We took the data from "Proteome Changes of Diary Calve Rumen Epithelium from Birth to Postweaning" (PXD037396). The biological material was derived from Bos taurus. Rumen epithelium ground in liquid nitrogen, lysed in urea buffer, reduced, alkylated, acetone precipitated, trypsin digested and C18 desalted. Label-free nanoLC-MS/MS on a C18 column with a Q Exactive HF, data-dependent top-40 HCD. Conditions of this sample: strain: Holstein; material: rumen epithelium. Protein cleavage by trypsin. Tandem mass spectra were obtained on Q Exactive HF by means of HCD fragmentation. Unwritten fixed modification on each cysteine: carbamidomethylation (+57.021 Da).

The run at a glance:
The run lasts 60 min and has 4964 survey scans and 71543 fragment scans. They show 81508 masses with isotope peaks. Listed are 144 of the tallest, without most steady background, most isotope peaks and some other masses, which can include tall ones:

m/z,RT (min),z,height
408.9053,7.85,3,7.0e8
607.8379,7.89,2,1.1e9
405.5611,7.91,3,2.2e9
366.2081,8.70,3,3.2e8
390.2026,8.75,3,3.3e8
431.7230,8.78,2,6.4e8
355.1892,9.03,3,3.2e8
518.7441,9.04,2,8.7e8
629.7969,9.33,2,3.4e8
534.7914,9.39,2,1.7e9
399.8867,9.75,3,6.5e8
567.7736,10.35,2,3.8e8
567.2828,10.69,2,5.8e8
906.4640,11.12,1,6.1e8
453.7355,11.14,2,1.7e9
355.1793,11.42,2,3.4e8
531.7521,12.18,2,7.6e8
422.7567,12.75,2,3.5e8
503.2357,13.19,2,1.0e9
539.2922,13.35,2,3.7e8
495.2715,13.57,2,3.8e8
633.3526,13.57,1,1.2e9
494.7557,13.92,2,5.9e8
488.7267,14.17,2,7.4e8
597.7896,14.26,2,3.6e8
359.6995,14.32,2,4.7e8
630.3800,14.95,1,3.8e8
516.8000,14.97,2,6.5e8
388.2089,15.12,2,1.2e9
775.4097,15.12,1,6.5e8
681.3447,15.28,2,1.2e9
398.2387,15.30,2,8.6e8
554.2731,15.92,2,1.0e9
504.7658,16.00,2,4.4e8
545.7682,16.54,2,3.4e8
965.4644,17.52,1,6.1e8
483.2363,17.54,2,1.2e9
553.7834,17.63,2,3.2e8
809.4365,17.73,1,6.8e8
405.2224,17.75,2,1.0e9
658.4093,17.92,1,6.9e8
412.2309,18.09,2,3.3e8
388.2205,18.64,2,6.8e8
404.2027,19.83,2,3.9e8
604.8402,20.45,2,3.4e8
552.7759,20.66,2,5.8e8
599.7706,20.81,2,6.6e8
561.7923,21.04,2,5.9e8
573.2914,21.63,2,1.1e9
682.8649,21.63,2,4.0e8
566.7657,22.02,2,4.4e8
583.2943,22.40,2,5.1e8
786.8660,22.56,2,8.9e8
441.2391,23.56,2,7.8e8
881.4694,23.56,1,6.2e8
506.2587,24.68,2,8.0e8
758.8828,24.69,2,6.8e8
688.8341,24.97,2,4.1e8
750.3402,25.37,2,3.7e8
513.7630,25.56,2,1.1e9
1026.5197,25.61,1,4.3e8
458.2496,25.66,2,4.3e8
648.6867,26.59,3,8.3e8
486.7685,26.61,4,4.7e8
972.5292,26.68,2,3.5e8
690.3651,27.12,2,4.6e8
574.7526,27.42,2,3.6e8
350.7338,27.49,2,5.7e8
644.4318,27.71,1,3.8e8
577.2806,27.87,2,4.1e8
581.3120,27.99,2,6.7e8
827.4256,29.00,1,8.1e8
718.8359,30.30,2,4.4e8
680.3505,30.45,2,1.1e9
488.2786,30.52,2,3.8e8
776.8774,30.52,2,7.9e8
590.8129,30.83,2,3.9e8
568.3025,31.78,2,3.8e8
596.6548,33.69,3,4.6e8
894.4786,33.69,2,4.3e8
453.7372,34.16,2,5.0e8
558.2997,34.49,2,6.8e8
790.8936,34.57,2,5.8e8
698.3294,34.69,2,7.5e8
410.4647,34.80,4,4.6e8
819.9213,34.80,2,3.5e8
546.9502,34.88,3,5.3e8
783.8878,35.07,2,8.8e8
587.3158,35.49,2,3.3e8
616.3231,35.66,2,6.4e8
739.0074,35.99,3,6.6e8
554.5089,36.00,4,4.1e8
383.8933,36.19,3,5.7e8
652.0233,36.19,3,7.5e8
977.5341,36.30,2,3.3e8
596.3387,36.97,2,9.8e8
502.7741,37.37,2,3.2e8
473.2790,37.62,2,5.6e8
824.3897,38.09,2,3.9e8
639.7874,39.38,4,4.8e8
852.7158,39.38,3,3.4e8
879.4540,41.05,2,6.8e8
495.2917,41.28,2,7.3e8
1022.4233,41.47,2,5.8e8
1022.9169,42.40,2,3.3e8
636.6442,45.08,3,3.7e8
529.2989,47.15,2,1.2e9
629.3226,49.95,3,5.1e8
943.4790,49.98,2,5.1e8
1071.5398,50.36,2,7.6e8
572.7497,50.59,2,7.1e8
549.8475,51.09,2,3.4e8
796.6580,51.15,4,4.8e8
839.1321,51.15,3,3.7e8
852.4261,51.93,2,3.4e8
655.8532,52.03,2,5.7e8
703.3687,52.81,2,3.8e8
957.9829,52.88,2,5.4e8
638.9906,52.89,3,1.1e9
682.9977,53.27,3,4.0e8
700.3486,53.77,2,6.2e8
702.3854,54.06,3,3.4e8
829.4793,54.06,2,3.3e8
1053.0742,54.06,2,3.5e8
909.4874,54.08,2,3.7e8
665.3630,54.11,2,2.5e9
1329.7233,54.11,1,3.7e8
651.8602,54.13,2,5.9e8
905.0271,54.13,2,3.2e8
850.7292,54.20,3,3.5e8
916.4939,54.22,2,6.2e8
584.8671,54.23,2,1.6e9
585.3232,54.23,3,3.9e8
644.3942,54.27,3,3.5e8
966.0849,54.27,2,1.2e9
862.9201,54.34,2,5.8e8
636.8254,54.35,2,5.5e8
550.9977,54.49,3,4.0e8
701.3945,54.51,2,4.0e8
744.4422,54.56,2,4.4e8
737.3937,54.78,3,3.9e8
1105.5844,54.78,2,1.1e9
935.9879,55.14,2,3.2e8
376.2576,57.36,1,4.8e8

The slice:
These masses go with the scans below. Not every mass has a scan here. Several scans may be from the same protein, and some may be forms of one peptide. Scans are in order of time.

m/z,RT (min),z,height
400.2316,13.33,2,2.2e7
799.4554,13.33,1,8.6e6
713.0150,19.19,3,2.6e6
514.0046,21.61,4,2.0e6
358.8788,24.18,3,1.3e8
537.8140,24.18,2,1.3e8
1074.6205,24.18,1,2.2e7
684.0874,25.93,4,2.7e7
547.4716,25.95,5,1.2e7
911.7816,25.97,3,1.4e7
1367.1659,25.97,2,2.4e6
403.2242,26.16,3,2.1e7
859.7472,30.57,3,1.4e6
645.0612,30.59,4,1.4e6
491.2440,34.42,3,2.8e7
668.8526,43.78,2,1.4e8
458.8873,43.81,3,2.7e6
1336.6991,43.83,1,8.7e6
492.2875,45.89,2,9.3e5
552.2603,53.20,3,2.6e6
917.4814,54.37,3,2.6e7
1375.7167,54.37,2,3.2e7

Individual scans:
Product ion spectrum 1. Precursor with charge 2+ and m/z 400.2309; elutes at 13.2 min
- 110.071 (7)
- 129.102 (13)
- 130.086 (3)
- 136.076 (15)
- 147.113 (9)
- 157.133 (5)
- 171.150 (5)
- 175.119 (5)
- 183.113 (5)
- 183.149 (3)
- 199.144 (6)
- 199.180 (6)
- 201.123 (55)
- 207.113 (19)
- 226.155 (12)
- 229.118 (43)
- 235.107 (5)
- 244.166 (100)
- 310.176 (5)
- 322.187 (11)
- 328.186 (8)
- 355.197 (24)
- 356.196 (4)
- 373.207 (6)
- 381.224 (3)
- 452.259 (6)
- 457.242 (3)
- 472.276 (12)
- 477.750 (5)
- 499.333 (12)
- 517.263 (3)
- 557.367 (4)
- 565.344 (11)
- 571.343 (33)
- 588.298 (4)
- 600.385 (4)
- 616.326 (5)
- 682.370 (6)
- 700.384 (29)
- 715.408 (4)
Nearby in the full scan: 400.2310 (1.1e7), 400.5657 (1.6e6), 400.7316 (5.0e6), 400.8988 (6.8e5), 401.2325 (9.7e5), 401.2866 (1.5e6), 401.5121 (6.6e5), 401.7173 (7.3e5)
Fragment matches:
147.113  y1 +K
244.166  y2 +P
373.207  y3 +E
472.276  y4 +V
571.343  y5 +V
700.384  y6 +E
229.118  b2 +VE
328.186  b3 +V
129.102  y1-H2O
130.086  y1-NH3
226.155  y2-H2O
355.197  y3-H2O
682.370  y6-H2O
310.176  b3-H2O
201.123  a2
171.150  int(VV-CO)
199.144  int(VV)
Candidate: VEVVEPK
Estimated confidence: very strong
Not ruled out: none found
Protein: Alpha-2-macroglobulin like 1 (A2ML1, F1MB32)

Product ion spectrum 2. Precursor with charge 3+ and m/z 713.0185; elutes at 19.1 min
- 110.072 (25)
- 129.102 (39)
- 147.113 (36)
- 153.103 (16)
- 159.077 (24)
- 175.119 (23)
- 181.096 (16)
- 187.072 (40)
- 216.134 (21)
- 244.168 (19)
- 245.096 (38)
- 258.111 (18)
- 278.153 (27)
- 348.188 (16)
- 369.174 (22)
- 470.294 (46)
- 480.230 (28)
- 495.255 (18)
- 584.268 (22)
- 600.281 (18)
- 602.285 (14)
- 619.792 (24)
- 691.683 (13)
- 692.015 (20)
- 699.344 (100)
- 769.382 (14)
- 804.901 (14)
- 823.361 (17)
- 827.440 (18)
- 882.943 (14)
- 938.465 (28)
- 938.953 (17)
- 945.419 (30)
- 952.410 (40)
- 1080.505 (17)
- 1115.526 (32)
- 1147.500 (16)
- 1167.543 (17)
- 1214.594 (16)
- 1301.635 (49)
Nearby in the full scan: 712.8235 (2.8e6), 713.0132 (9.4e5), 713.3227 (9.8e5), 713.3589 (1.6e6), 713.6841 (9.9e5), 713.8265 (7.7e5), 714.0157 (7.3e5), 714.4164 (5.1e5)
Fragment matches:
175.119  y1 +R
699.344  y5
827.440  y6 +K
1115.526  y8 +CQ
1214.594  y9 +V
1301.635  y10 +S
769.382  y12++ +HV
804.901  y13++ +A
882.943  y15++ +GV
245.096  b2 +PM[Oxidation]
600.281  b6
369.174  b7++ +H
938.465  y7-NH3
181.096  b2-CH4SO
691.683  precursor-CH4SO+++
110.072  immonium H
692.015  precursor-CH4SO+++ M+1
Candidate: PM[Oxidation]QGVAHVSVCQKPYTYR
Estimated confidence: weak
Not ruled out: P[Oxidation]MQGVAHVSVCQKPYTYR [very weak]
Protein: Alpha-2-macroglobulin like 1 (A2ML1, F1MB32)

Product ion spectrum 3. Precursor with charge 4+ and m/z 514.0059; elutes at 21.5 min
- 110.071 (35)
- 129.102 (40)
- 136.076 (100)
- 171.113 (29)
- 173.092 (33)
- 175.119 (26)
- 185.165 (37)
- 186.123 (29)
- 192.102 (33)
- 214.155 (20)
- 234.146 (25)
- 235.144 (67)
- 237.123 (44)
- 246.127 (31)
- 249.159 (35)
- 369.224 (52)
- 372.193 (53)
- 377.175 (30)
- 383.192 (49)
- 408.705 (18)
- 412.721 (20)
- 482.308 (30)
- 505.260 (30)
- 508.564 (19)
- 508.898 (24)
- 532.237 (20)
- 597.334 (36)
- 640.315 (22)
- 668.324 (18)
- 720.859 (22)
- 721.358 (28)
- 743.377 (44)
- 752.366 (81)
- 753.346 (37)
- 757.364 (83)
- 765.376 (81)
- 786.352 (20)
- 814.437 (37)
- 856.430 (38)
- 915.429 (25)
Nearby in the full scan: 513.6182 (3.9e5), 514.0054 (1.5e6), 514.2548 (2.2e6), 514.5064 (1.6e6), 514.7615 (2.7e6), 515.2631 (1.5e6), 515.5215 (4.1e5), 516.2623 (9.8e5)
Fragment matches:
720.859  y13++
129.102  y1-H2O
505.260  y9-H2O++
237.123  a2
110.071  immonium H
136.076  immonium Y
721.358  y13++ M+1
Candidate: YTYGKPMQGVAHVSVCQK
Estimated confidence: weak
Not ruled out: none found
Protein: Alpha-2-macroglobulin like 1 (A2ML1, F1MB32), if the peptide is right

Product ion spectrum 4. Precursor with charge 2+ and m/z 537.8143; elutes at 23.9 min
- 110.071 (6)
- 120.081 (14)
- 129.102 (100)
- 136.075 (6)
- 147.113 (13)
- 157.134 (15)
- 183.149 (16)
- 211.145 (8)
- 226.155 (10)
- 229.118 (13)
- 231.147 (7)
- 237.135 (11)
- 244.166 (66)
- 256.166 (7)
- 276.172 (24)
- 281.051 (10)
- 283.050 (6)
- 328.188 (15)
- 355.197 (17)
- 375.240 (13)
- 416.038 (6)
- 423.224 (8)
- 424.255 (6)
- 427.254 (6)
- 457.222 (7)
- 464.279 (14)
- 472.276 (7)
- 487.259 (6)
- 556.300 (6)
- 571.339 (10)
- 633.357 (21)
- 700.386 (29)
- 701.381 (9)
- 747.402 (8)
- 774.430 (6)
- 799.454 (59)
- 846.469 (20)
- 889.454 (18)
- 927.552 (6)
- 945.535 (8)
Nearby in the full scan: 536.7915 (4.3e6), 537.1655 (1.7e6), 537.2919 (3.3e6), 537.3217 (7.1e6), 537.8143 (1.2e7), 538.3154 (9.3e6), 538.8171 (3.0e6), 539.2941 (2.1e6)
Against scan 1, the neutral mass is about 275.17 Da heavier. Shared peaks include that scan's y1, y2, y4, y5 and y6.
Fragment matches:
147.113  y1 +K
244.166  y2 +P
472.276  y4 +VE
571.339  y5 +V
700.386  y6 +E
799.454  y7 +V
927.552  y8 +K
464.279  y8++
276.172  b2 +FK
375.240  b3 +V
129.102  y1-H2O
226.155  y2-H2O
355.197  y3-H2O
487.259  b4-NH3
229.118  int(VE)
328.188  int(VEV)
427.254  int(VEVV)
120.081  immonium F
Candidate: FKVEVVEPK
Estimated confidence: very strong
Not ruled out: none found
Protein: Alpha-2-macroglobulin like 1 (A2ML1, F1MB32)

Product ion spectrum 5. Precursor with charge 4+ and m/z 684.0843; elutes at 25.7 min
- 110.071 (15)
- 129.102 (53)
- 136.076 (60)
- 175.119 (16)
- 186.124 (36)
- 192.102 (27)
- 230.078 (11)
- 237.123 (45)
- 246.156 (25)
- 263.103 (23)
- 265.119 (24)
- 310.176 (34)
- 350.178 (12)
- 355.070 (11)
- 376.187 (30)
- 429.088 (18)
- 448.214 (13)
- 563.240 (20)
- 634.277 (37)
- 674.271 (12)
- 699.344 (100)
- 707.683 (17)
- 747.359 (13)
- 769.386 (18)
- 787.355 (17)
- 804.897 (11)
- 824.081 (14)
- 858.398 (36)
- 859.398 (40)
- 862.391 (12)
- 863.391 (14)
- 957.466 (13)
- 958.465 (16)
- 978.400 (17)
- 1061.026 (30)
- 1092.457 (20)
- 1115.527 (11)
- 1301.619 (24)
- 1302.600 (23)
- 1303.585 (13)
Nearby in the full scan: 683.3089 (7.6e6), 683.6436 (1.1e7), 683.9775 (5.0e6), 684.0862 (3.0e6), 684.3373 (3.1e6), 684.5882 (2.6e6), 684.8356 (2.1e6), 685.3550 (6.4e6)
Fragment matches:
175.119  y1 +R
699.344  y5
350.178  y5++
1115.527  y8 +CQK
1301.619  y10 +SV
769.386  y12++ +HV
804.897  y13++ +A
1061.026  y18++
707.683  y18+++
265.119  b2 +YT
237.123  a2
110.071  immonium H
136.076  immonium Y
Candidate: YTYGKPMQGVAHVSVCQKPYTYR
Estimated confidence: strong
Not ruled out: none found
Protein: Alpha-2-macroglobulin like 1 (A2ML1, F1MB32)
Probably co-isolated: GDRSEELAVNDDLADSDAR, 3+, precursor 683.31. Ions: y2 246.156, y4 448.214, y5 563.240, y6 634.277, b6 674.271, y7 747.359, b7 787.355, b8 858.398, y8 862.391, b9 957.466

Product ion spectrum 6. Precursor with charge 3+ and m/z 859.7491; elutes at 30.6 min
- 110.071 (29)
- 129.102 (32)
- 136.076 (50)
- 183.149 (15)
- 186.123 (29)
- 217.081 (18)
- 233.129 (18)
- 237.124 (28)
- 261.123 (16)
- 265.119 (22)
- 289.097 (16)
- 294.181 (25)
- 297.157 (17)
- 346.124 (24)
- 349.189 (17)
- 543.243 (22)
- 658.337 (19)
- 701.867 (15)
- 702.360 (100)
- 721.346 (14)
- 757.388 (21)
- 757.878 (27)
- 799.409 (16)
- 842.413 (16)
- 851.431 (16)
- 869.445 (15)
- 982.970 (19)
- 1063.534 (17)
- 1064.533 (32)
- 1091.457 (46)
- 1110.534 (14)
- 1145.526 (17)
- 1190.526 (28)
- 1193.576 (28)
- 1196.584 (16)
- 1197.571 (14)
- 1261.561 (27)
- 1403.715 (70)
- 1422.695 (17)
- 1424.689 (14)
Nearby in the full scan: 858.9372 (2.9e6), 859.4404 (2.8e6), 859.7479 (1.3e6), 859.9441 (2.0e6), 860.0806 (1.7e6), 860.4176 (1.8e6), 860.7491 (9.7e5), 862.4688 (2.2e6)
Against scan 5, this peptide measures about 156.08 Da lighter. Shared peaks include that scan's b2. Shifted by that mass, divided by the ion's charge: that scan's y10 to 1145.526 (y9 here), y18++ to 982.970 (y17++ here).
Fragment matches:
543.243  y4
799.409  y6 +QK
1145.526  y9 +SVC
982.970  y17++
265.119  b2 +YT
1196.584  b11
237.124  a2
349.189  int(YGK)
110.071  immonium H
136.076  immonium Y
Candidate: YTYGKPMQGVAHVSVCQKPYTY
Estimated confidence: strong
Not ruled out: none found
Protein: Alpha-2-macroglobulin like 1 (A2ML1, F1MB32)

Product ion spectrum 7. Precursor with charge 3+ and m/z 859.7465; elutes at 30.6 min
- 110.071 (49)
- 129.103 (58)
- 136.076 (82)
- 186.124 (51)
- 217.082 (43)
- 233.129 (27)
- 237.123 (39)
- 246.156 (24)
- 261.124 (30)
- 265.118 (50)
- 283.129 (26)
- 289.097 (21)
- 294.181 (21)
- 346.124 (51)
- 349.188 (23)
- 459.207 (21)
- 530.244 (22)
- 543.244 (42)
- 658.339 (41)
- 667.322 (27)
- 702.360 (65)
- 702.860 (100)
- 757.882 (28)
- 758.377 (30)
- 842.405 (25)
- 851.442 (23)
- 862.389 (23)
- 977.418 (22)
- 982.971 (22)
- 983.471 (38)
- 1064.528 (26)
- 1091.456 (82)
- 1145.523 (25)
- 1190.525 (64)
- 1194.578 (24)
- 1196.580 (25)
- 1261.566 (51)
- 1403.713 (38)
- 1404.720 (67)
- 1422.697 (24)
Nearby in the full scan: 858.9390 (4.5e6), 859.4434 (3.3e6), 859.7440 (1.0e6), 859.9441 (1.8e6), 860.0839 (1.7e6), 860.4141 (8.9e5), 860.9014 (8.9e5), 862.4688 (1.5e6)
Same precursor as scan 6 and at about the same time. Recurring here: that scan's b2, b11, y4, y9 and y17++.
Fragment matches:
283.129  y2 +TY
543.244  y4 +PY
1145.523  y9
982.971  y17++
265.118  b2 +YT
1196.580  b11
667.322  b12++ +H
237.123  a2
349.188  int(YGK)
110.071  immonium H
136.076  immonium Y
983.471  y17++ M+1
Candidate: YTYGKPMQGVAHVSVCQKPYTY
Estimated confidence: strong
Not ruled out: none found
Protein: Alpha-2-macroglobulin like 1 (A2ML1, F1MB32)

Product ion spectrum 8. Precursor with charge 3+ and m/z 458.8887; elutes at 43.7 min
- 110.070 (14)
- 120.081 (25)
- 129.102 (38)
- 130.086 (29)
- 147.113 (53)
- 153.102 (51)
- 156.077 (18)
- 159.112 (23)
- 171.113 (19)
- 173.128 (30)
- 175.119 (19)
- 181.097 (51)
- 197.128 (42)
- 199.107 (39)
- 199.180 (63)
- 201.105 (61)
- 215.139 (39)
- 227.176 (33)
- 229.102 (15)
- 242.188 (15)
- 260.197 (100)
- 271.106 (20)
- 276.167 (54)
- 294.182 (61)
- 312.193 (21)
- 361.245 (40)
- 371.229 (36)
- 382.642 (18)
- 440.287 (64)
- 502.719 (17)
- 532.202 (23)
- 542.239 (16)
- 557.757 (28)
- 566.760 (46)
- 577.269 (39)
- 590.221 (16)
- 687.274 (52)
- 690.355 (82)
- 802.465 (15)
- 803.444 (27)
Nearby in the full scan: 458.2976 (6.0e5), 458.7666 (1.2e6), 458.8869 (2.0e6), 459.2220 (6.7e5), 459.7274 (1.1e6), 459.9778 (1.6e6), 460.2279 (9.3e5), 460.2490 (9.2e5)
Fragment matches:
147.113  y1 +K
566.760  y10++
129.102  y1-H2O
130.086  y1-NH3
557.757  y10-H2O++
215.139  a2
120.081  immonium F
Candidate: ELSVAEDSFLVK + a calcium ion in place of two protons (+37.947 Da) (site open)
Estimated confidence: weak
Not ruled out: none found
Protein: Alpha-2-macroglobulin like 1 (A2ML1, F1MB32), if the peptide is right

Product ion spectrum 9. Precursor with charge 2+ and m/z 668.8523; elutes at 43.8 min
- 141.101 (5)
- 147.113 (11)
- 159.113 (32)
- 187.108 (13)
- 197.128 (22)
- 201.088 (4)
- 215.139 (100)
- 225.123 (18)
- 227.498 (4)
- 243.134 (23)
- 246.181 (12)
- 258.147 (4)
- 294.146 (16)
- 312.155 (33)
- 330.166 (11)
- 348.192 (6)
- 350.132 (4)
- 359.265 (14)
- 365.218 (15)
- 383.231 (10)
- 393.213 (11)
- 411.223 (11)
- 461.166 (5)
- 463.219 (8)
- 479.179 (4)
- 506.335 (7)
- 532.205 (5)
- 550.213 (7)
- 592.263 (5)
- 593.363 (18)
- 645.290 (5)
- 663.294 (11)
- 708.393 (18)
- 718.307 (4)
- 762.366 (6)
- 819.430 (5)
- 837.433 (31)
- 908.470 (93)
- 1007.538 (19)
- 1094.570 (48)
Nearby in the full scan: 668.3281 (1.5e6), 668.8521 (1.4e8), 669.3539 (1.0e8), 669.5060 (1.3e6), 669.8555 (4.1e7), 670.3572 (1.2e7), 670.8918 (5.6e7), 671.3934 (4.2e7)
Fragment matches:
147.113  y1 +K
246.181  y2 +V
359.265  y3 +L
506.335  y4 +F
593.363  y5 +S
708.393  y6 +D
837.433  y7 +E
908.470  y8 +A
1007.538  y9 +V
1094.570  y10 +S
243.134  b2 +EL
330.166  b3 +S
819.430  y7-H2O
225.123  b2-H2O
312.155  b3-H2O
411.223  b4-H2O
215.139  a2
159.113  int(SV-CO)
187.108  int(SV)
201.088  int(AE)
258.147  int(SVA)
348.192  int(SFL)
350.132  int(DSF)
463.219  int(DSFL)
479.179  int(EDSF)
Candidate: ELSVAEDSFLVK
Estimated confidence: very strong
Not ruled out: none found
Protein: Alpha-2-macroglobulin like 1 (A2ML1, F1MB32)

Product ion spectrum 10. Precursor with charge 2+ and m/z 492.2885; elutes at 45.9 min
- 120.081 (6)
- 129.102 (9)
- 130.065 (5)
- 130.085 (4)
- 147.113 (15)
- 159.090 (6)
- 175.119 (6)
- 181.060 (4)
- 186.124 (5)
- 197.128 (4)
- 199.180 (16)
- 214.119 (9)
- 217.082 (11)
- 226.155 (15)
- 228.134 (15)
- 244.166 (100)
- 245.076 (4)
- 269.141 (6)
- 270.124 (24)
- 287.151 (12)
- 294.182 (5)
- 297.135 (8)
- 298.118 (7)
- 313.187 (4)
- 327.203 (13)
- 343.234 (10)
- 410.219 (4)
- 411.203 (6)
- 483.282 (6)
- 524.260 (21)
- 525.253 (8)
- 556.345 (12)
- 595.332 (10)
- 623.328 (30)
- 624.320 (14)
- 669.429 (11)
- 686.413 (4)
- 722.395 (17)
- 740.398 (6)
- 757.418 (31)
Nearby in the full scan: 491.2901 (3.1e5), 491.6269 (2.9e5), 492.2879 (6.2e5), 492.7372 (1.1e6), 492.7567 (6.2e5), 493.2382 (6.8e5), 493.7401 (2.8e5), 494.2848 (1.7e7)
Fragment matches:
147.113  y1 +K
244.166  y2 +P
343.234  y3 +V
556.345  y5 +NV
669.429  y6 +L
129.102  y1-H2O
130.085  y1-NH3
226.155  y2-H2O
297.135  b2-H2O
298.118  b2-NH3
410.219  b3-H2O
411.203  b3-NH3
524.260  b4-H2O
623.328  b5-H2O
722.395  b6-H2O
287.151  a2
483.282  precursor-H2O++
186.124  int(NV-CO)
197.128  int(VP)
214.119  int(NV)
228.134  int(LN)
313.187  int(NVV)
327.203  int(LNV)
159.090  immonium W
Candidate: QWLNVVPK
Estimated confidence: very strong
Not ruled out: none found
Protein: Alpha-2-macroglobulin like 1 (A2ML1, F1MB32)

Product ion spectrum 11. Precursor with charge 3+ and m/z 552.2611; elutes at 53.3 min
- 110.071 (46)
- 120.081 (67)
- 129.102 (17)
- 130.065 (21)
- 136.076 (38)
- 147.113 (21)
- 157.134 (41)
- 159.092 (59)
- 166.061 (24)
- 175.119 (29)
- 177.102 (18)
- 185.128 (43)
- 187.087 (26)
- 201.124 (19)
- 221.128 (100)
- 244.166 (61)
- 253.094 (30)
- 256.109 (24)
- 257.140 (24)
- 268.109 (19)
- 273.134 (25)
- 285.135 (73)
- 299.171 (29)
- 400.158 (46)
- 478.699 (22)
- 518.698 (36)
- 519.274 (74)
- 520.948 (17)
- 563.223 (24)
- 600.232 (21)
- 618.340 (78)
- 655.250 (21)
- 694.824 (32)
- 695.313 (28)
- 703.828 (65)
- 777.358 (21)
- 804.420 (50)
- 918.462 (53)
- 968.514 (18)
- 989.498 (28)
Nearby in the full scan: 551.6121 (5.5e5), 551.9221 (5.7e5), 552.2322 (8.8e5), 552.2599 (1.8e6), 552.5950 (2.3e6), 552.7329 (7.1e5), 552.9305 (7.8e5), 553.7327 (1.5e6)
Fragment matches:
147.113  y1 +K
244.166  y2 +P
703.828  y12++
777.358  y13++ +F
129.102  y1-H2O
694.824  y12-H2O++
695.313  y12-NH3++
221.128  a2
120.081  immonium F
136.076  immonium Y
Candidate: TFGTFSVEEYVLPK with a calcium ion in place of two protons (+37.947 Da); the site is not settled
Estimated confidence: weak
Not ruled out: none found
Protein: Alpha-2-macroglobulin like 1 (A2ML1, F1MB32), if the peptide is right

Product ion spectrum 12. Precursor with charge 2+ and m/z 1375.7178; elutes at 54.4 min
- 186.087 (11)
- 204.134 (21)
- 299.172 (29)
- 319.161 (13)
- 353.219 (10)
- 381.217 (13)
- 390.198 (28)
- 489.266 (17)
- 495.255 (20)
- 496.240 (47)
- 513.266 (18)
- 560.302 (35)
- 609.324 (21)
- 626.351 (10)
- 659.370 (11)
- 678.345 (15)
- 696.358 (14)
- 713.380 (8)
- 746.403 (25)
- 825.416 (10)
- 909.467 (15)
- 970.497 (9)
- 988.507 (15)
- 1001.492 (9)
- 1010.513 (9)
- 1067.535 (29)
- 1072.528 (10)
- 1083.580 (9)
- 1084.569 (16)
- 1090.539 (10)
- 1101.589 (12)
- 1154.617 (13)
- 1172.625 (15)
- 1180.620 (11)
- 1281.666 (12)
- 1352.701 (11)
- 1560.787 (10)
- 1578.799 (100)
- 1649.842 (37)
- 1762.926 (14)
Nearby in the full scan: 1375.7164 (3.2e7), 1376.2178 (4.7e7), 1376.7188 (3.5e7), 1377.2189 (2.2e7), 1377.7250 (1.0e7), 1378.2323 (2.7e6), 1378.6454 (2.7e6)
Fragment matches:
204.134  y2 +GK
319.161  y3 +D
390.198  y4 +A
489.266  y5 +V
560.302  y6 +A
659.370  y7 +V
746.403  y8 +S
909.467  y9 +Y
1010.513  y10 +T
1067.535  y11 +G
1180.620  y12 +L
1281.666  y13 +T
1352.701  y14 +A
1578.799  y16 +PE
1649.842  y17 +A
825.416  y17++
1762.926  y18 +L
186.087  b2 +QG
299.172  b3 +I
513.266  b5 +VD
626.351  b6 +L
713.380  b7 +S
988.507  b9 +FQ
1101.589  b10 +L
1172.625  b11 +A
1560.787  y16-H2O
495.255  b5-H2O
496.240  b5-NH3
609.324  b6-NH3
696.358  b7-NH3
970.497  b9-H2O
1083.580  b10-H2O
1084.569  b10-NH3
1154.617  b11-H2O
Candidate: QGIVDLSFQLAPEATLGTYSVAVADGK
Estimated confidence: very strong
Not ruled out: none found
Protein: Alpha-2-macroglobulin like 1 (A2ML1, F1MB32)

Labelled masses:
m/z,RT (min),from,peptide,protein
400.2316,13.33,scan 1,VEVVEPK,A2ML1
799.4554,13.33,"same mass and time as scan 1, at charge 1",VEVVEPK,A2ML1
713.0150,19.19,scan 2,PM[Oxidation]QGVAHVSVCQKPYTYR (site uncertain),A2ML1
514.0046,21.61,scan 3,YTYGKPMQGVAHVSVCQK (uncertain),"A2ML1, if the peptide is right"
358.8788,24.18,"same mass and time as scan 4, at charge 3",FKVEVVEPK,A2ML1
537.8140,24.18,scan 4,FKVEVVEPK,A2ML1
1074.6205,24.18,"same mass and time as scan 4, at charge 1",FKVEVVEPK,A2ML1
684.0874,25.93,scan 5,YTYGKPMQGVAHVSVCQKPYTYR,A2ML1
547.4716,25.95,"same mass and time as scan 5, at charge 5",YTYGKPMQGVAHVSVCQKPYTYR,A2ML1
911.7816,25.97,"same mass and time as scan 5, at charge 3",YTYGKPMQGVAHVSVCQKPYTYR,A2ML1
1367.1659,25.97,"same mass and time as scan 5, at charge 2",YTYGKPMQGVAHVSVCQKPYTYR,A2ML1
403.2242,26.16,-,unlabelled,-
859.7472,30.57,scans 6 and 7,YTYGKPMQGVAHVSVCQKPYTY,A2ML1
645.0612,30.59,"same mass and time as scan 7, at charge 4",YTYGKPMQGVAHVSVCQKPYTY,A2ML1
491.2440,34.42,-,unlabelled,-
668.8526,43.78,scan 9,ELSVAEDSFLVK,A2ML1
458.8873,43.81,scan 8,"ELSVAEDSFLVK, carrying a calcium ion in place of two protons (+37.947 Da) at an undetermined site (only a guess)","A2ML1, if the peptide is right"
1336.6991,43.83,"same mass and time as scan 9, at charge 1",ELSVAEDSFLVK,A2ML1
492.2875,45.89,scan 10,QWLNVVPK,A2ML1
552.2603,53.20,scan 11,"TFGTFSVEEYVLPK plus a calcium ion in place of two protons (+37.947 Da), site not determined (only a guess)","A2ML1, if the peptide is right"
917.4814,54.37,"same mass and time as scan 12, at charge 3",QGIVDLSFQLAPEATLGTYSVAVADGK,A2ML1
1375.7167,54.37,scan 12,QGIVDLSFQLAPEATLGTYSVAVADGK,A2ML1

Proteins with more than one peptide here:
- Scans 1, 2, 4, 5, 6, 7, 9, 10 and 12: 8 peptides of Alpha-2-macroglobulin like 1 (A2ML1, F1MB32). These scans cover residues 172-206, 221-241 and 246-268 of its 1458 residues. Scans 3, 8 and 11 may belong here too.